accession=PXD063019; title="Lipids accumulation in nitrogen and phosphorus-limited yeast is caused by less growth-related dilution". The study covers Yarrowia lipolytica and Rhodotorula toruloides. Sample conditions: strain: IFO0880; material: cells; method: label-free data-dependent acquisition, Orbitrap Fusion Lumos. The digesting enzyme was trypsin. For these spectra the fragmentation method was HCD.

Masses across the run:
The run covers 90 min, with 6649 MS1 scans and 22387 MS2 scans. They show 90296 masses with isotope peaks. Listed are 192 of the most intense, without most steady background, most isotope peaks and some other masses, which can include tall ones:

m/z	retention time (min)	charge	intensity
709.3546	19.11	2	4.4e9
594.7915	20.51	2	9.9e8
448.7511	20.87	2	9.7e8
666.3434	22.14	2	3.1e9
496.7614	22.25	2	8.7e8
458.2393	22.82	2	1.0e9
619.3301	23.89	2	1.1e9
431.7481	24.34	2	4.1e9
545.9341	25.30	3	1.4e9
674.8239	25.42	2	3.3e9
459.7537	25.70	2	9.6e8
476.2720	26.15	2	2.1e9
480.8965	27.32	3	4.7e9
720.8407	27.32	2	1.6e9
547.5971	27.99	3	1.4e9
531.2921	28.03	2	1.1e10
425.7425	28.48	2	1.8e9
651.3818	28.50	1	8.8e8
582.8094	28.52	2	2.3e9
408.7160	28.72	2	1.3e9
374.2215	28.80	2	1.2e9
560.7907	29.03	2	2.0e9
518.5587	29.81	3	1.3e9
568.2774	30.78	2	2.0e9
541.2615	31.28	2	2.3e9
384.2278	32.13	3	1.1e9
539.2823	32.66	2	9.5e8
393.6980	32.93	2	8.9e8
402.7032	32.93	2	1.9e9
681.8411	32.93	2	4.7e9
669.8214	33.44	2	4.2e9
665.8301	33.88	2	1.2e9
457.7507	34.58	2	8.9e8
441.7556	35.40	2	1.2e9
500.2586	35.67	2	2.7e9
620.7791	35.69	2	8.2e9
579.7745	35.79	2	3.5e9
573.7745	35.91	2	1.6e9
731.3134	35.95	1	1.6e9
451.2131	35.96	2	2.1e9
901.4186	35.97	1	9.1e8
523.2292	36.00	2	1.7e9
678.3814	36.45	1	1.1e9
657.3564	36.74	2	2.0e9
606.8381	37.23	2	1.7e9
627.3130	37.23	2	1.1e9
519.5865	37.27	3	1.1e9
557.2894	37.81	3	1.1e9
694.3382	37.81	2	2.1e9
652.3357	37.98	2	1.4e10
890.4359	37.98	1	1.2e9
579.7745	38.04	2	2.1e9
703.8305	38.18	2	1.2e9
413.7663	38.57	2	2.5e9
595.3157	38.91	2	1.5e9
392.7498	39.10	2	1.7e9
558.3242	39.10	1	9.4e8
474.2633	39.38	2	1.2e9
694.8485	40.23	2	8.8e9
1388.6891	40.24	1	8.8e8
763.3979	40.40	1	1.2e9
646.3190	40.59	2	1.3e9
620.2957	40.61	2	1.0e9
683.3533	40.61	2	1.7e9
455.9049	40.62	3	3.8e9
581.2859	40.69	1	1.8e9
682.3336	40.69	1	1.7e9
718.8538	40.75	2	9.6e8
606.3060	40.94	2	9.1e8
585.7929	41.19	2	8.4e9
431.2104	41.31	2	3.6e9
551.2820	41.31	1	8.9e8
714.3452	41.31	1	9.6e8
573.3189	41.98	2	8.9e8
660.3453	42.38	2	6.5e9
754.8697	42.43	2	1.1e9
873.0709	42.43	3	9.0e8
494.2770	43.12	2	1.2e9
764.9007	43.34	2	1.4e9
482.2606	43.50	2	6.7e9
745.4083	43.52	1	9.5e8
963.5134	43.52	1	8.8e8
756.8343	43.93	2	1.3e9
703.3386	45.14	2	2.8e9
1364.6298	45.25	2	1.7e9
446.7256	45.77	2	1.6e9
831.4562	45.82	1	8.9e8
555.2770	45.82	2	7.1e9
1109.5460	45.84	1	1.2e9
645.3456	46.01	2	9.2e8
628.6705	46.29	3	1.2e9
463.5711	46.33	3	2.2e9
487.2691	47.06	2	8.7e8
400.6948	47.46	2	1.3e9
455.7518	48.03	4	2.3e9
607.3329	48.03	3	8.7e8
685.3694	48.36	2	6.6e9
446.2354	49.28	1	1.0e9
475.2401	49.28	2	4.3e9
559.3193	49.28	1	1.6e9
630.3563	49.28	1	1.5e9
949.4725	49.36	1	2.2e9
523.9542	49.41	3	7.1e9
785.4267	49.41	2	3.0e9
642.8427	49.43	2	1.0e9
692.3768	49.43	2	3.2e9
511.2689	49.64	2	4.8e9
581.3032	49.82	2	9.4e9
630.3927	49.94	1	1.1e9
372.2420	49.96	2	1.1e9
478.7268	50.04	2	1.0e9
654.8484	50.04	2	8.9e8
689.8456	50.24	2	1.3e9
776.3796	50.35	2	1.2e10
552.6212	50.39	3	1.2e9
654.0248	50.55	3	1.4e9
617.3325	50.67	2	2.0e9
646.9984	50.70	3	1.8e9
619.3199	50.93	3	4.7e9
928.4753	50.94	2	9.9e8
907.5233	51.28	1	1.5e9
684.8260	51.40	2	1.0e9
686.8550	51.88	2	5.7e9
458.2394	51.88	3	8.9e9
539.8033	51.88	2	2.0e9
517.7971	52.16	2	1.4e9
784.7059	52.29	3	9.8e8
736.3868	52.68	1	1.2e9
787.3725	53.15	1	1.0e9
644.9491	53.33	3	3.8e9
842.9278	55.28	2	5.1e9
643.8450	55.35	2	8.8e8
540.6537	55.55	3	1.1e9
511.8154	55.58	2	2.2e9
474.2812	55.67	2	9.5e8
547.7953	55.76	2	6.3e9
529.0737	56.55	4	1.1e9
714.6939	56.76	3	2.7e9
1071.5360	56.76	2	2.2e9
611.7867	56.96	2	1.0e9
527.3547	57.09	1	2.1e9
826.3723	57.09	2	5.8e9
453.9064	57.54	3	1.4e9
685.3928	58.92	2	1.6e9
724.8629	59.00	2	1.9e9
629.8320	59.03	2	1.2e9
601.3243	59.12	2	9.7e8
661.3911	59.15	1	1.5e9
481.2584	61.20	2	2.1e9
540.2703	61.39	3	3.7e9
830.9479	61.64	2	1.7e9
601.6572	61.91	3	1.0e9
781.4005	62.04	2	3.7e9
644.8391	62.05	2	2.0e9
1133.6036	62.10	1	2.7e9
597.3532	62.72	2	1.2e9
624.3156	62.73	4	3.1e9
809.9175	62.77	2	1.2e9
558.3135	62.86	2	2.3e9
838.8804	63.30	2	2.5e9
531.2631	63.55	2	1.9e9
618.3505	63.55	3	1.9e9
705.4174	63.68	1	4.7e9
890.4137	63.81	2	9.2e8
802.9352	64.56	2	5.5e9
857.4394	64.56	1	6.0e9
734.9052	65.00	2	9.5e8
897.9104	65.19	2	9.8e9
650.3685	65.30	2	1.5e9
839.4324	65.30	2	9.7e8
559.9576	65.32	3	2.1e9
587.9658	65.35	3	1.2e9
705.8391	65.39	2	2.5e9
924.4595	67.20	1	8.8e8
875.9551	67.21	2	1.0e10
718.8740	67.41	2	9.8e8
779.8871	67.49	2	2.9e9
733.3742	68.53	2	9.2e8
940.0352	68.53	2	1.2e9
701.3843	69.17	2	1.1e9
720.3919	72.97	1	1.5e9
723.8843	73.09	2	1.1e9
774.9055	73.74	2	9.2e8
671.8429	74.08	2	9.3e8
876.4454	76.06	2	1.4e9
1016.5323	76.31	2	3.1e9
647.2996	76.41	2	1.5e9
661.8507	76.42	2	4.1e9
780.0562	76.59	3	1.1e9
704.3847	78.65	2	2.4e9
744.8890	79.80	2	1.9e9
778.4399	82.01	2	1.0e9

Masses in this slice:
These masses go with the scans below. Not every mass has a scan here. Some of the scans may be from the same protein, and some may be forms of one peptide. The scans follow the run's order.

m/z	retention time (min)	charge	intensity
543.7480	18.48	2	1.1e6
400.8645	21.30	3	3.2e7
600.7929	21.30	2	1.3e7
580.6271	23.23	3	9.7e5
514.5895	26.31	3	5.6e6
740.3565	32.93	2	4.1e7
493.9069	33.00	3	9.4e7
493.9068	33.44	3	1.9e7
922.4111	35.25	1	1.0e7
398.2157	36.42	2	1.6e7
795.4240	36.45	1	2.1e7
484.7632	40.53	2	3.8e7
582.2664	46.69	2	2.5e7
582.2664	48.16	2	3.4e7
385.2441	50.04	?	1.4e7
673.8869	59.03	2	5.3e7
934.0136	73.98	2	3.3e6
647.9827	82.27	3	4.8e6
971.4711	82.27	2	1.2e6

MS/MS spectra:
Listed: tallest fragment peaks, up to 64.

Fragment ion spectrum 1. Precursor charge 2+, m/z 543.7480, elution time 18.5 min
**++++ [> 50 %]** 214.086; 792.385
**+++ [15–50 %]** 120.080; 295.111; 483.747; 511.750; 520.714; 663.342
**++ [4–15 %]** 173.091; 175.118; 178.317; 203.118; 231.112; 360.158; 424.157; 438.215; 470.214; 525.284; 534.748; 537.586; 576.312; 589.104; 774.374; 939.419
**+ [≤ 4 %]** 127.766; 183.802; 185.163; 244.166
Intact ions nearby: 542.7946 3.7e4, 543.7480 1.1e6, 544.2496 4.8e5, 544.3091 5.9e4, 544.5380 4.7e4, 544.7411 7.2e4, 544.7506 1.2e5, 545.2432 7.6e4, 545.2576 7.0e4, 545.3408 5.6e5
Rank 1: FM[+15.9949]ESSSVQR (99%)
Source protein: Prefoldin subunit 3 (RHTO0S_19e00914g, A0A061BKZ2)
Interpreted peaks:
792.385 y7
663.342 y6
511.750 precursor-CH4SO²⁺
295.111 b2
120.080 F immonium
576.312 y5
231.112 b2-CH4SO
774.374 y7-H2O
939.419 y8
470.214 y8²⁺
438.215 y8-CH4SO²⁺
534.748 precursor-H2O²⁺
424.157 b3
175.118 y1
360.158 b3-CH4SO

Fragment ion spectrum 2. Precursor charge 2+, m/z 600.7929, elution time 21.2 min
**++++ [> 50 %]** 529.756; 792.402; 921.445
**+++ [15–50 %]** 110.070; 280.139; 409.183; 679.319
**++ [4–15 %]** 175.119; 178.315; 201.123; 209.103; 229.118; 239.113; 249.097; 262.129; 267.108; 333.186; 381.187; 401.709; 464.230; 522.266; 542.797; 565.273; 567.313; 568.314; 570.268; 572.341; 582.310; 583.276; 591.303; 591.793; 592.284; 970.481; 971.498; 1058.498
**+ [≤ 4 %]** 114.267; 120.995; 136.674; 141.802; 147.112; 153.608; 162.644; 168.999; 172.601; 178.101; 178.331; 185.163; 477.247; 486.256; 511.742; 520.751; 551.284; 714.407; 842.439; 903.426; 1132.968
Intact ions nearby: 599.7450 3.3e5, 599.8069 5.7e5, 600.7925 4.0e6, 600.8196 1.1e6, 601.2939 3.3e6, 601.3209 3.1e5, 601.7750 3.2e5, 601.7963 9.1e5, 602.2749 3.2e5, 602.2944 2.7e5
Rank 1: AAHEISQMTGR (99%)
Source protein: Uncharacterized protein (FGENESH: predicted gene_1.249, A0A0K3C6B4)
Interpreted peaks:
529.756 y9²⁺
921.445 y8
792.402 y7
679.319 y6
280.139 b3
409.183 b4
110.070 H immonium
565.273 y10²⁺
591.793 precursor-H2O²⁺
267.108 int(HE)
522.266 b5
201.123 int(IS)
262.129 b3-H2O
592.284 y5
333.186 y3
1058.498 y9
464.230 y4
381.187 a4
209.103 int(AH)
175.119 y1
239.113 int(HE-CO)
249.097 int(HE-H2O)
903.426 y8-H2O
520.751 y9-H2O²⁺

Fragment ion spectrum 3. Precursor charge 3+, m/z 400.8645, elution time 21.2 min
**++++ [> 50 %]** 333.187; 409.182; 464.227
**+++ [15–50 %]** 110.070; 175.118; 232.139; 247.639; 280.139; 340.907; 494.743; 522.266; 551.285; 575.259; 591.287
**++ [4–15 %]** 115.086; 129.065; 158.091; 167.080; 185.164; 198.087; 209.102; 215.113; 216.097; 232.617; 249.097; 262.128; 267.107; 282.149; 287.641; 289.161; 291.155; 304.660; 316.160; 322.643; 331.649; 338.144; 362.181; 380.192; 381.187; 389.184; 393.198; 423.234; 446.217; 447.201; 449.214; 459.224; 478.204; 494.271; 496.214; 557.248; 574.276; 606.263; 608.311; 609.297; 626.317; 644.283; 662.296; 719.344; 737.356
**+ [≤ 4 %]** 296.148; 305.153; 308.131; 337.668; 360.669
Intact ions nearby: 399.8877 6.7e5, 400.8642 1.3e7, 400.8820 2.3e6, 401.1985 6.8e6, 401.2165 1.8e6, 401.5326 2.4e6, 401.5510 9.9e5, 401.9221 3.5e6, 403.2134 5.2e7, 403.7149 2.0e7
The same neutral mass as scan 2, at another charge and at about the same time. Shared peaks include that scan's b3, b4, b5, y1, y3 and y4.
Rank 1: AAHEISQMTGR (99%)
Source protein: Uncharacterized protein (FGENESH: predicted gene_1.249, A0A0K3C6B4)
Interpreted peaks:
333.187 y3
464.227 y4
409.182 b4
575.259 y5-NH3
522.266 b5
232.139 y2
591.287 b6-H2O
280.139 b3
175.118 y1
110.070 H immonium
267.107 int(HE)
609.297 b6
158.091 y1-NH3
737.356 b7
719.344 b7-H2O
316.160 y3-NH3
215.113 y2-NH3
446.217 y4-H2O
494.271 a5
287.641 y5-H2O²⁺
381.187 a4
338.144 int(AHE)
209.102 int(AH)
115.086 a2
216.097 int(SQ)
662.296 y6-NH3
331.649 y6-NH3²⁺
447.201 y4-NH3
198.087 int(SQ-H2O)
362.181 int(HEI-H2O)
380.192 int(HEI)
574.276 y5-H2O
262.128 b3-H2O
232.617 y4²⁺
249.097 int(HE-H2O)
360.669 b7-NH3²⁺
296.148 b6-H2O²⁺
305.153 b6²⁺

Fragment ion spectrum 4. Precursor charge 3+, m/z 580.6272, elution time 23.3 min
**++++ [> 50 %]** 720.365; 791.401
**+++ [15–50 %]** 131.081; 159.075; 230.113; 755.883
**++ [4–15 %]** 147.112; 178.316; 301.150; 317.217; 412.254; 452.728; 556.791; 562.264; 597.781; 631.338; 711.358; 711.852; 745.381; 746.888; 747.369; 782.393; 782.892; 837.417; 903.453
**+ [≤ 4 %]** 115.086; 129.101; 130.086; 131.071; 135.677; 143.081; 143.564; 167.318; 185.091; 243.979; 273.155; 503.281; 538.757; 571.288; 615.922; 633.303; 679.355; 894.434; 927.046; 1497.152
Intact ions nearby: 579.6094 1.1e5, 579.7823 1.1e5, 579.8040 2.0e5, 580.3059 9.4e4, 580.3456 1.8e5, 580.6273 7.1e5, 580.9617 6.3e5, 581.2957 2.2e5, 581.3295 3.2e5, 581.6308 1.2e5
Rank 1: SAAAPRPAN[+0.9840]GTNGAADAVK (95%)
Source protein: SART-1 protein (FGENESH: predicted gene_16.133, A0A0K3CVB0)
Interpreted peaks:
791.401 y17²⁺
720.365 y15²⁺
131.081 a2
755.883 y16²⁺
230.113 b3
159.075 b2
782.892 y17-NH3²⁺
631.338 y7
711.852 y15-NH3²⁺
711.358 y15-H2O²⁺
782.393 y17-H2O²⁺
301.150 b4
745.381 y8
903.453 y10
837.417 b9
747.369 y16-NH3²⁺
147.112 y1
317.217 y3
130.086 y1-NH3
129.101 y1-H2O
894.434 b10
503.281 y5
273.155 a4
115.086 int(AA-CO)
143.081 int(AA)

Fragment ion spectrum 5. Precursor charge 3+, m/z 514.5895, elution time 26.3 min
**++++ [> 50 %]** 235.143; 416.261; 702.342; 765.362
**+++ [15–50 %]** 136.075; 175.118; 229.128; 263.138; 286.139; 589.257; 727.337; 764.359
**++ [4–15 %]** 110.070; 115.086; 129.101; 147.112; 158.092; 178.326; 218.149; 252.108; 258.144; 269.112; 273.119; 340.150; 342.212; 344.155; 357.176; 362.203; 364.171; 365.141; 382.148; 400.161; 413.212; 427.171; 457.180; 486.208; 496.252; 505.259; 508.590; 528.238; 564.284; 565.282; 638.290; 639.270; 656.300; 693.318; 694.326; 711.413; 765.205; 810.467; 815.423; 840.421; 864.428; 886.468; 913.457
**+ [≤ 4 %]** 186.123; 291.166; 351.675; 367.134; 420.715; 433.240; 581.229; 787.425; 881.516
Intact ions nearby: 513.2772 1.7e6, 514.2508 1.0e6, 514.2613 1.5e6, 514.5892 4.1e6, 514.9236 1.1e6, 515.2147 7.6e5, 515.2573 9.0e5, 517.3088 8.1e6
Rank 1: TRTDDLLAQDHEK (99%)
Source protein: Proteophosphoglycan 5 (FGENESH: predicted gene_18.15, A0A0K3CR75)
Interpreted peaks:
702.342 b6
727.337 y6
589.257 b5
815.423 b7
656.300 y5
110.070 H immonium
565.282 b10²⁺
840.421 y7
364.171 y6²⁺
147.112 y1
528.238 y4
129.101 y1-H2O
639.270 y5-NH3
413.212 y3
258.144 y2-H2O
508.590 precursor-H2O³⁺
886.468 b8
638.290 y5-H2O
351.675 b6²⁺
787.425 a7
420.715 y7²⁺
Likely interfering peptide: YVAEMAAGSK (2+), giving b2 263.138, y3 291.166, y4 362.203, y5 433.240, y6 564.284, y8 764.359

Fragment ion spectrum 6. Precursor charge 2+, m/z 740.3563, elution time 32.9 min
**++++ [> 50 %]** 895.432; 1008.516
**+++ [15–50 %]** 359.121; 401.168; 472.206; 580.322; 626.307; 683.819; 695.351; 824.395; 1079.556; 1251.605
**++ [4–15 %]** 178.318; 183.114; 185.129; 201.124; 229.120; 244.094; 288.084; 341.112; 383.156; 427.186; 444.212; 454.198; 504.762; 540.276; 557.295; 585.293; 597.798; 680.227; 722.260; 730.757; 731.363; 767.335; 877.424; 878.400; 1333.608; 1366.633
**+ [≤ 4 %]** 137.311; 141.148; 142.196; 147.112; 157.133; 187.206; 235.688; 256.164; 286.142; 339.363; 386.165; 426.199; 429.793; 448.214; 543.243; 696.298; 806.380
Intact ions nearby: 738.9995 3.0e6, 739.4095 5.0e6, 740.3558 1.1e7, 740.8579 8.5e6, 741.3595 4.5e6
Rank 1: LDGDALAEDNYRK (99%)
Source protein: SART-1 protein (FGENESH: predicted gene_16.133, A0A0K3CVB0)
Interpreted peaks:
895.432 y7
1008.516 y8
824.395 y6
626.307 y11²⁺
1079.556 y9
472.206 b5
359.121 int(EDN)
683.819 y12²⁺
580.322 y4
1251.605 y11
401.168 b4
695.351 y5
444.212 a5
288.084 int(DGD)
540.276 y9²⁺
229.120 b2
1366.633 y12
244.094 int(GDA)
557.295 a6
454.198 b5-H2O
877.424 y7-H2O
201.124 a2
597.798 y10²⁺
878.400 y7-NH3
1333.608 b12
731.363 precursor-H2O²⁺
341.112 int(EDN-H2O)
383.156 b4-H2O
185.129 int(AL)
504.762 y8²⁺
585.293 b6
806.380 y6-H2O
147.112 y1
286.142 b3
157.133 int(AL-CO)

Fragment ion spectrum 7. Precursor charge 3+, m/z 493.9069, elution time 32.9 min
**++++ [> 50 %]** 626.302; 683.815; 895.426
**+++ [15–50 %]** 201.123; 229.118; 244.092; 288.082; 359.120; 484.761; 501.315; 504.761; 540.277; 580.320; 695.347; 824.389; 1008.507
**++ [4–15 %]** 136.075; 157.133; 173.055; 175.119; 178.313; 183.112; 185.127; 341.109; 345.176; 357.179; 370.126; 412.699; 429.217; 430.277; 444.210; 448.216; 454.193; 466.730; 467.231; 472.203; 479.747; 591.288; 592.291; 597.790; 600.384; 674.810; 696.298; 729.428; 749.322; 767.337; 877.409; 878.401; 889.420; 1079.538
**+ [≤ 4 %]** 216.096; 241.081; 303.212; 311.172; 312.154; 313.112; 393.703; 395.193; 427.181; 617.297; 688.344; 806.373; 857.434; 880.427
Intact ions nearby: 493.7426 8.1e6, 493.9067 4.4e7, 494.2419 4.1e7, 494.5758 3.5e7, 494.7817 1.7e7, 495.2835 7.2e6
The same neutral mass as scan 6, in a different charge state and at about the same time. Shared peaks include scan 6's y7, y8, y8²⁺, y9, y9²⁺, y10²⁺, y11²⁺ and y12²⁺.
Rank 1: LDGDALAEDNYRK (99%)
Source protein: SART-1 protein (FGENESH: predicted gene_16.133, A0A0K3CVB0)
Interpreted peaks:
895.426 y7
683.815 y12²⁺
626.302 y11²⁺
824.389 y6
695.347 y5
359.120 int(EDN)
288.082 int(DGD)
201.123 a2
1008.507 y8
540.277 y9²⁺
229.118 b2
504.761 y8²⁺
244.092 int(GDA)
580.320 y4
448.216 y7²⁺
674.810 y12-H2O²⁺
157.133 int(AL-CO)
597.790 y10²⁺
472.203 b5
341.109 int(EDN-H2O)
136.075 Y immonium
173.055 int(DG)
185.127 int(AL)
444.210 a5
1079.538 y9
454.193 b5-H2O
878.401 y7-NH3
357.179 int(GDAL)
412.699 y6²⁺
877.409 y7-H2O
806.373 y6-H2O
303.212 y2
617.297 y11-H2O²⁺
Likely interfering peptide: QEEVAALAR (2+), giving y1 175.119, y4 430.277, y5 501.315, y6 600.384, y7 729.428

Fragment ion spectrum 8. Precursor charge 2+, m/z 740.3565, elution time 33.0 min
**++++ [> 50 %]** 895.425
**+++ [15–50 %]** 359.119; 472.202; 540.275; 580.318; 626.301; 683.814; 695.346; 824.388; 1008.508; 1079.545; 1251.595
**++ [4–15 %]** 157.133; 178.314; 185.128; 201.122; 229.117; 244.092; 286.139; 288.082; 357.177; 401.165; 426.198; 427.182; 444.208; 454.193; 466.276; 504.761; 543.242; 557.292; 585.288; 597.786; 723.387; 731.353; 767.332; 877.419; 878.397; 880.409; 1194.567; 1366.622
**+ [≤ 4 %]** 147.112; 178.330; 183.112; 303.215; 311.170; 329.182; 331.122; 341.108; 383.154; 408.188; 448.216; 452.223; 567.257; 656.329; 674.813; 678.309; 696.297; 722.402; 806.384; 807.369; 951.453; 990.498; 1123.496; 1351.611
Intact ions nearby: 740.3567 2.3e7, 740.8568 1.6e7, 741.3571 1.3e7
Same precursor as scan 6 and at about the same time. The peaks in common include that scan's y8²⁺, y9, y9²⁺, y10²⁺, y11, y11²⁺, y12 and y12²⁺.
Rank 1: LDGDALAEDNYRK (99%)
Source protein: SART-1 protein (FGENESH: predicted gene_16.133, A0A0K3CVB0)
Interpreted peaks:
895.425 y7
1008.508 y8
824.388 y6
626.301 y11²⁺
1079.545 y9
472.202 b5
359.119 int(EDN)
540.275 y9²⁺
683.814 y12²⁺
695.346 y5
580.318 y4
1251.595 y11
229.117 b2
401.165 b4
288.082 int(DGD)
444.208 a5
557.292 a6
201.122 a2
454.193 b5-H2O
731.353 precursor-H2O²⁺
1366.622 y12
244.092 int(GDA)
585.288 b6
504.761 y8²⁺
877.419 y7-H2O
185.128 int(AL)
878.397 y7-NH3
357.177 int(GDAL)
1194.567 y10
286.139 b3
157.133 int(AL-CO)
466.276 y3
597.786 y10²⁺
448.216 y7²⁺
383.154 b4-H2O
341.108 int(EDN-H2O)
303.215 y2
807.369 y6-NH3
656.329 b7
806.384 y6-H2O
147.112 y1
674.813 y12-H2O²⁺
990.498 y8-H2O

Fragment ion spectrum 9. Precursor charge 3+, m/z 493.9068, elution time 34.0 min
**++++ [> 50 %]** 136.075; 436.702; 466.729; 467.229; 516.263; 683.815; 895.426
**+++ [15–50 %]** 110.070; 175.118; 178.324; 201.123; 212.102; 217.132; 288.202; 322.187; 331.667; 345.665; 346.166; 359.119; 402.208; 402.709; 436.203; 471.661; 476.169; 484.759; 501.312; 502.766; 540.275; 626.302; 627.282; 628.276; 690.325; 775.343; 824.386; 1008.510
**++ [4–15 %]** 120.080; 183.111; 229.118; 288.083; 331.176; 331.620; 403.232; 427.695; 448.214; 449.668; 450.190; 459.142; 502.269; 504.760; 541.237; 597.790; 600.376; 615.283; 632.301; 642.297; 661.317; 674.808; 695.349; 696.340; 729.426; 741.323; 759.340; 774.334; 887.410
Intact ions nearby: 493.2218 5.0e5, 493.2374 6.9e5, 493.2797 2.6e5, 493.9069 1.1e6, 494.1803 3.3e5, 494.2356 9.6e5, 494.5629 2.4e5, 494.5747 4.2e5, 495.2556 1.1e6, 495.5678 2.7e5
Same neutral mass as scan 8, in a different charge state. Shared peaks include scan 8's y7, y7²⁺, y8, y8²⁺, y9²⁺, y10²⁺, y11²⁺ and y12²⁺.
Rank 1: LDGDALAEDNYRK (99%)
Source protein: SART-1 protein (FGENESH: predicted gene_16.133, A0A0K3CVB0)
Interpreted peaks:
683.815 y12²⁺
136.075 Y immonium
895.426 y7
626.302 y11²⁺
824.386 y6
540.275 y9²⁺
201.123 a2
1008.510 y8
359.119 int(EDN)
448.214 y7²⁺
695.349 y5
674.808 y12-H2O²⁺
288.083 int(DGD)
504.760 y8²⁺
229.118 b2
597.790 y10²⁺

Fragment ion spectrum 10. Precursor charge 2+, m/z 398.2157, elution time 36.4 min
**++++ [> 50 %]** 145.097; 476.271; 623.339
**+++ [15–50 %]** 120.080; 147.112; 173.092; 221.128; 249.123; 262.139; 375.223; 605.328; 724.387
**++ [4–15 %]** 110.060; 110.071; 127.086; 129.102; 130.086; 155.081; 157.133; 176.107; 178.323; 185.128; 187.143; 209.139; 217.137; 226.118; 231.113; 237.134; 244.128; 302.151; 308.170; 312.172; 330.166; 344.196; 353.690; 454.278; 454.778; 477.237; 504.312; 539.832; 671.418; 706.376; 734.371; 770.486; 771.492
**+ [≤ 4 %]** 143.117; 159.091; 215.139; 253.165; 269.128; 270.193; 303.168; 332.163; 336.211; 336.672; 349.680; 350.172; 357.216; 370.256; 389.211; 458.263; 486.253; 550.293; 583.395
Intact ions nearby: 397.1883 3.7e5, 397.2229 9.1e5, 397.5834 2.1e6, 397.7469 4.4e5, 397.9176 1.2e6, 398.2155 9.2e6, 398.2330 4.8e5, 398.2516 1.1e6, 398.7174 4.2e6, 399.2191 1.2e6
Rank 1: ATFTLDK (99%)
Source protein: BY PROTMAP: gi|472582936|gb|EMS20598.1| aldo-keto reductase [Rhodosporidium toruloides NP11] gi|647396731|emb|CDR39204.1| RHTO0S04e02784g1_1 [Rhodosporidium toruloides] (FGENESH: predicted gene_9.244, A0A0K3CK25)
Interpreted peaks:
623.339 y5
476.271 y4
145.097 a2
262.139 y2
120.080 F immonium
375.223 y3
173.092 b2
221.128 int(TF-CO)
724.387 y6
249.123 int(TF)
147.112 y1
605.328 y5-H2O
129.102 y1-H2O
231.113 int(TF-H2O)
130.086 y1-NH3
330.166 int(TLD)
706.376 y6-H2O
187.143 int(TL-CO)
244.128 y2-H2O
155.081 b2-H2O
477.237 int(FTLD)
353.690 y6-H2O²⁺
302.151 b3-H2O
312.172 y5²⁺
350.172 int(TFT)
458.263 y4-H2O
215.139 int(TL)
389.211 precursor-H2O²⁺
303.168 y5-H2O²⁺
357.216 y3-H2O

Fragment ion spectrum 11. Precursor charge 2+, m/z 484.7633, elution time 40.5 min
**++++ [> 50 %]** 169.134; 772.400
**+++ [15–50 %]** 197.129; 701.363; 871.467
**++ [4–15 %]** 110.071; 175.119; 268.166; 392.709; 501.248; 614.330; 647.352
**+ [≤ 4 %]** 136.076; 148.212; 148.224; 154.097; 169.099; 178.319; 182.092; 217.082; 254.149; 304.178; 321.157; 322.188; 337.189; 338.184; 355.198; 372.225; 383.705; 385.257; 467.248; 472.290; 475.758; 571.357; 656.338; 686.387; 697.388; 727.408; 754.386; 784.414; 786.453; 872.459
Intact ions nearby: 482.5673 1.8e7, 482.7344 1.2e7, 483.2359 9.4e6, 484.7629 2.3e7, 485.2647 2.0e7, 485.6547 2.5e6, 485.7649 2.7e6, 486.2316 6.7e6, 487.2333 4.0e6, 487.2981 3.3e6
Rank 1: PVASLYYR (99%)
Source protein: BY PROTMAP: gi|472582936|gb|EMS20598.1| aldo-keto reductase [Rhodosporidium toruloides NP11] gi|647396731|emb|CDR39204.1| RHTO0S04e02784g1_1 [Rhodosporidium toruloides] (FGENESH: predicted gene_9.244, A0A0K3CK25)
Interpreted peaks:
772.400 y6
169.134 a2
871.467 y7
197.129 b2
701.363 y5
614.330 y4
268.166 b3
501.248 y3
175.119 y1
321.157 y2-NH3
355.198 b4
754.386 y6-H2O
337.189 b4-H2O
338.184 y2
475.758 precursor-H2O²⁺
136.076 Y immonium

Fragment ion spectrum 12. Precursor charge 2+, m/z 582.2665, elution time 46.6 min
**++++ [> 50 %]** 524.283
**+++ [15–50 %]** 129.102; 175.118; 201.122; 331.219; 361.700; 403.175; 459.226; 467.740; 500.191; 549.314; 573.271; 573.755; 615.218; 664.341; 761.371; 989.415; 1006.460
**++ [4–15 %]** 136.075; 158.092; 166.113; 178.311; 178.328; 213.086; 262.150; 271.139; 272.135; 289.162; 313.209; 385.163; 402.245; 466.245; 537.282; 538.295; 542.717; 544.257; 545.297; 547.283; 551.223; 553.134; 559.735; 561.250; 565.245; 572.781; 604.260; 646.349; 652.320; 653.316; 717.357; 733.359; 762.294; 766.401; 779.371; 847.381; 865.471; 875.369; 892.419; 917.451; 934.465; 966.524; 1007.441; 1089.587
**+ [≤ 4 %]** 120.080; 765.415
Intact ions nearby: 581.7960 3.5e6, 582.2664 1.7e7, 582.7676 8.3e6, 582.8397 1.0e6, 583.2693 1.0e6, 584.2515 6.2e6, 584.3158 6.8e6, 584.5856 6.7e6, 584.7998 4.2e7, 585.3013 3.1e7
Rank 1: C[+125.0477]RDDFLNR (99%)
Source protein: RHTO0S19e02322g1_1 (FGENESH: predicted gene_13.216, A0A061BL35)
Interpreted peaks:
175.118 y1
549.314 y4
615.218 b4
573.755 precursor-NH3²⁺
664.341 y5
500.191 b3
989.415 b7
779.371 y6
875.369 b6
762.294 b5
272.135 y2-NH3
917.451 y7-H2O
402.245 y3
289.162 y2
385.163 b2
158.092 y1-NH3
847.381 a6
120.080 F immonium

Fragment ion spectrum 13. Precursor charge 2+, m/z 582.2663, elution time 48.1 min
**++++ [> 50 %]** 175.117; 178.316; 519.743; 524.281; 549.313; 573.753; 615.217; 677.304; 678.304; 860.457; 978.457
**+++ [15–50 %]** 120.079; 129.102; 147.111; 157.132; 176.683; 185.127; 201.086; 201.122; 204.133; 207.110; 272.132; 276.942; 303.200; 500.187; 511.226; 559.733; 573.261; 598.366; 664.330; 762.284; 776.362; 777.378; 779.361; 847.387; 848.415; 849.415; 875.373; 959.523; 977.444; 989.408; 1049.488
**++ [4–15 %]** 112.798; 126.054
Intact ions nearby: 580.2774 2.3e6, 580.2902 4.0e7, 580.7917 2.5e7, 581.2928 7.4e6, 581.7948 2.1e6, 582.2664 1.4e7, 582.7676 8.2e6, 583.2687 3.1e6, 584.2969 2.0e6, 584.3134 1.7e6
Same precursor as scan 12, but 2 min later. Recurring here: that scan's b4, b5, b6, b7, y1, y4, y5 and y6.
Rank 1: C[+125.0477]RDDFLNR (99%)
Source protein: RHTO0S19e02322g1_1 (FGENESH: predicted gene_13.216, A0A061BL35)
Interpreted peaks:
175.117 y1
615.217 b4
573.753 precursor-NH3²⁺
549.313 y4
573.261 precursor-H2O²⁺
762.284 b5
989.408 b7
779.361 y6
875.373 b6
664.330 y5
500.187 b3
272.132 y2-NH3
120.079 F immonium

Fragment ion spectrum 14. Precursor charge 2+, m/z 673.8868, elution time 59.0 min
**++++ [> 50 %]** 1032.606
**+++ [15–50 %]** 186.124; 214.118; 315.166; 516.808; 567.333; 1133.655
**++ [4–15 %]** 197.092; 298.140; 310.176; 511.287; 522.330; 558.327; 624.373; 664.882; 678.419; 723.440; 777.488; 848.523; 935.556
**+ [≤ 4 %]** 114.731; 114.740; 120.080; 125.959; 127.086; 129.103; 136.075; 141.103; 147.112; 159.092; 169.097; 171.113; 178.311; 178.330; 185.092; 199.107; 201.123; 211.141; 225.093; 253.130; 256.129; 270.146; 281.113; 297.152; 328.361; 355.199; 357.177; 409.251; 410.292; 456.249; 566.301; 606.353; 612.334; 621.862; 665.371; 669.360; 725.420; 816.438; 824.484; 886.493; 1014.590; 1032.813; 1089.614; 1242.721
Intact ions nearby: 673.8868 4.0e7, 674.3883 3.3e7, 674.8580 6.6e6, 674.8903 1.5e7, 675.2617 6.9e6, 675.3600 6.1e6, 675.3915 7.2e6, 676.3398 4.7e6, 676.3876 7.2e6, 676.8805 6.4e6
Rank 1: NVTPSAVGVIVYK (99%)
Source protein: RHTO0S19e02322g1_1 (FGENESH: predicted gene_13.216, A0A061BL35)
Interpreted peaks:
1032.606 y10
1133.655 y11
214.118 b2
186.124 a2
516.808 y10²⁺
567.333 y11²⁺
315.166 b3
678.419 y6
935.556 y9
558.327 y11-H2O²⁺
777.488 y7
848.523 y8
522.330 y4
298.140 b3-NH3
511.287 int(PSAVGV)
197.092 b2-NH3
310.176 y2
664.882 precursor-H2O²⁺
256.129 int(PSA)
355.199 int(PSAV)
669.360 b7
199.107 int(TP)
1014.590 y10-H2O
136.075 Y immonium
665.371 precursor-NH3²⁺
147.112 y1
201.123 int(VT)
297.152 b3-H2O
171.113 int(AV)
185.092 int(PS)
357.177 int(TPSA)
129.103 y1-H2O

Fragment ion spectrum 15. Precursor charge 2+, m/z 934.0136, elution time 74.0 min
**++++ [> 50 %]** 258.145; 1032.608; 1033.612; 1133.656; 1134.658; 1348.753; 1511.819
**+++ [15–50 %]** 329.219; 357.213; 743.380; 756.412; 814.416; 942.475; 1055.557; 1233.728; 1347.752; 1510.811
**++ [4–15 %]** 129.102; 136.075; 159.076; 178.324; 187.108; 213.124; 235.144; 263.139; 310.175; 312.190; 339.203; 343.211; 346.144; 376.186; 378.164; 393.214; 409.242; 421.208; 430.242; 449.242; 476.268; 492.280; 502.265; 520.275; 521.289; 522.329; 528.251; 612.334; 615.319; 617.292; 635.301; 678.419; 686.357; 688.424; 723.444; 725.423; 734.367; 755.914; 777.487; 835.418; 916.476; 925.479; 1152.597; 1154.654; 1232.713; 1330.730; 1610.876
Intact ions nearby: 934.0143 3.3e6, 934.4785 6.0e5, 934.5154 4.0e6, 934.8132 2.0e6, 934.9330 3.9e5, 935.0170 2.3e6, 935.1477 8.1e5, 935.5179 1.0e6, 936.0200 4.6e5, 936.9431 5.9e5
Relative to scan 14, this peptide measures about 520.25 Da heavier. The peaks in common include that scan's y2, y4, y6, y7, y10 and y11. Shifted by that mass: that scan's b2 to 734.367 (b7 here), b3 to 835.418 (b8 here).
Rank 1: TGVVYN[+0.9840]VTPSAVGVIVYK (98%)
Source protein: RHTO0S19e02322g1_1 (FGENESH: predicted gene_13.216, A0A061BL35)
Interpreted peaks:
258.145 b3
1133.656 y11
1032.608 y10
1347.752 y13
357.213 b4
1510.811 y14
329.219 a4
520.275 b5
678.419 y6
734.367 b7
492.280 a5
522.329 y4
136.075 Y immonium
310.175 y2
409.242 y3
835.418 b8
378.164 int(VYN[+0.9840])
1232.713 y12
159.076 b2
635.301 b6
129.102 y1-H2O
502.265 b5-H2O
777.487 y7
617.292 b6-H2O
339.203 b4-H2O
755.914 y14²⁺
1330.730 y13-NH3

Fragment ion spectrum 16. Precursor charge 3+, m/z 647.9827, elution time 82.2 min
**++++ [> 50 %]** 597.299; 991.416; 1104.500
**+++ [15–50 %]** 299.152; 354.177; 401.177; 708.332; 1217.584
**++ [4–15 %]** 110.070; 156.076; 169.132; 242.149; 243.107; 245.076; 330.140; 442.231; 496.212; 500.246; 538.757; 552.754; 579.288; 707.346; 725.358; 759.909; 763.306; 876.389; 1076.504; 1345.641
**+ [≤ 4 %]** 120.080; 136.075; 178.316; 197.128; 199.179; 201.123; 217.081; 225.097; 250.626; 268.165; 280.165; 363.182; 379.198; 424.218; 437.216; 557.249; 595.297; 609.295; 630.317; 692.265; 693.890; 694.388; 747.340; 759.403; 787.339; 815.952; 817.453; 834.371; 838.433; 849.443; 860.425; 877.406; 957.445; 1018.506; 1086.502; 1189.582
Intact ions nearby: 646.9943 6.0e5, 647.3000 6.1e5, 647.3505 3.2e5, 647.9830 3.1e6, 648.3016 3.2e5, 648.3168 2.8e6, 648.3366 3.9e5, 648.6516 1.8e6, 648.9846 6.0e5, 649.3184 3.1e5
Rank 1: DEYFHALDLIQPVASSH (99%)
Source protein: BY PROTMAP: gi|472582936|gb|EMS20598.1| aldo-keto reductase [Rhodosporidium toruloides NP11] gi|647396731|emb|CDR39204.1| RHTO0S04e02784g1_1 [Rhodosporidium toruloides] (FGENESH: predicted gene_9.244, A0A0K3CK25)
Interpreted peaks:
597.299 y6
1104.500 b9
991.416 b8
1217.584 b10
708.332 y7-NH3
299.152 y6²⁺
401.177 y4
354.177 y7-H2O²⁺
330.140 y3
156.076 y1
876.389 b7
763.306 b6
1345.641 b11
500.246 y5
243.107 y2
707.346 y7-H2O
552.754 b9²⁺
1076.504 a9
242.149 int(IQ)
725.358 y7
169.132 int(PV-CO)
442.231 int(PVASS)
245.076 b2
496.212 b8²⁺
579.288 y6-H2O
110.070 H immonium
197.128 int(PV)
692.265 b5
136.075 Y immonium
217.081 a2
268.165 int(PVA)
120.080 F immonium
437.216 int(HALD)
250.626 y5²⁺
849.443 y15²⁺
225.097 y2-H2O
838.433 y8
1189.582 a10
609.295 b10²⁺
363.182 y7²⁺

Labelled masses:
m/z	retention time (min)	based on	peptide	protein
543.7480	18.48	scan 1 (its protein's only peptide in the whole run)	FM[+15.9949]ESSSVQR	Prefoldin subunit 3 (A0A061BKZ2) (rests on one peptide)
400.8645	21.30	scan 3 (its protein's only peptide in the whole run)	AAHEISQMTGR	Uncharacterized protein (A0A0K3C6B4) (rests on one peptide)
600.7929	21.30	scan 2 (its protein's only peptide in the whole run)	AAHEISQMTGR	Uncharacterized protein (A0A0K3C6B4) (rests on one peptide)
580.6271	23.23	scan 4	SAAAPRPAN[+0.9840]GTNGAADAVK	SART-1 protein (A0A0K3CVB0)
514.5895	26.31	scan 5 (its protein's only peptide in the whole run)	TRTDDLLAQDHEK	Proteophosphoglycan 5 (A0A0K3CR75) (rests on one peptide)
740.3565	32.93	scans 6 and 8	LDGDALAEDNYRK	SART-1 protein (A0A0K3CVB0)
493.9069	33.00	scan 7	LDGDALAEDNYRK	SART-1 protein (A0A0K3CVB0)
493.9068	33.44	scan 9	LDGDALAEDNYRK	SART-1 protein (A0A0K3CVB0)
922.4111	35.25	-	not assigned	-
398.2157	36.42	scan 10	ATFTLDK	BY PROTMAP: gi|472582936|gb|EMS20598.1| aldo-keto reductase [Rhodosporidium toruloides NP11] gi|647396731|emb|CDR39204.1| RHTO0S04e02784g1_1 [Rhodosporidium toruloides] (A0A0K3CK25)
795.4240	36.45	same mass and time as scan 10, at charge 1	ATFTLDK	BY PROTMAP: gi|472582936|gb|EMS20598.1| aldo-keto reductase [Rhodosporidium toruloides NP11] gi|647396731|emb|CDR39204.1| RHTO0S04e02784g1_1 [Rhodosporidium toruloides] (A0A0K3CK25)
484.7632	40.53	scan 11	PVASLYYR	BY PROTMAP: gi|472582936|gb|EMS20598.1| aldo-keto reductase [Rhodosporidium toruloides NP11] gi|647396731|emb|CDR39204.1| RHTO0S04e02784g1_1 [Rhodosporidium toruloides] (A0A0K3CK25)
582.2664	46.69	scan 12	C[+125.0477]RDDFLNR	RHTO0S19e02322g1_1 (A0A061BL35)
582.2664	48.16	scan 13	C[+125.0477]RDDFLNR	RHTO0S19e02322g1_1 (A0A061BL35)
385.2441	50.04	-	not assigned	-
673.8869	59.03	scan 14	NVTPSAVGVIVYK	RHTO0S19e02322g1_1 (A0A061BL35)
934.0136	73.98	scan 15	TGVVYN[+0.9840]VTPSAVGVIVYK	RHTO0S19e02322g1_1 (A0A061BL35)
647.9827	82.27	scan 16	DEYFHALDLIQPVASSH	BY PROTMAP: gi|472582936|gb|EMS20598.1| aldo-keto reductase [Rhodosporidium toruloides NP11] gi|647396731|emb|CDR39204.1| RHTO0S04e02784g1_1 [Rhodosporidium toruloides] (A0A0K3CK25)
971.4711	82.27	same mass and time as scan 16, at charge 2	DEYFHALDLIQPVASSH	BY PROTMAP: gi|472582936|gb|EMS20598.1| aldo-keto reductase [Rhodosporidium toruloides NP11] gi|647396731|emb|CDR39204.1| RHTO0S04e02784g1_1 [Rhodosporidium toruloides] (A0A0K3CK25)

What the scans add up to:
- Scans 4, 6, 7, 8 and 9: 2 peptides of SART-1 protein (FGENESH: predicted gene_16.133, A0A0K3CVB0). These scans cover residues 41-53 and 405-423 of its 893 residues.
- Scans 10, 11 and 16: 3 peptides of BY PROTMAP: gi|472582936|gb|EMS20598.1| aldo-keto reductase [Rhodosporidium toruloides NP11] gi|647396731|emb|CDR39204.1| RHTO0S04e02784g1_1 [Rhodosporidium toruloides] (FGENESH: predicted gene_9.244, A0A0K3CK25). These scans cover residues 87-93, 241-257 and 322-329 of its 336 residues.
- Scans 12, 13, 14 and 15: 3 peptides of RHTO0S19e02322g1_1 (FGENESH: predicted gene_13.216, A0A061BL35). These scans cover residues 61-78 and 101-108 of its 160 residues.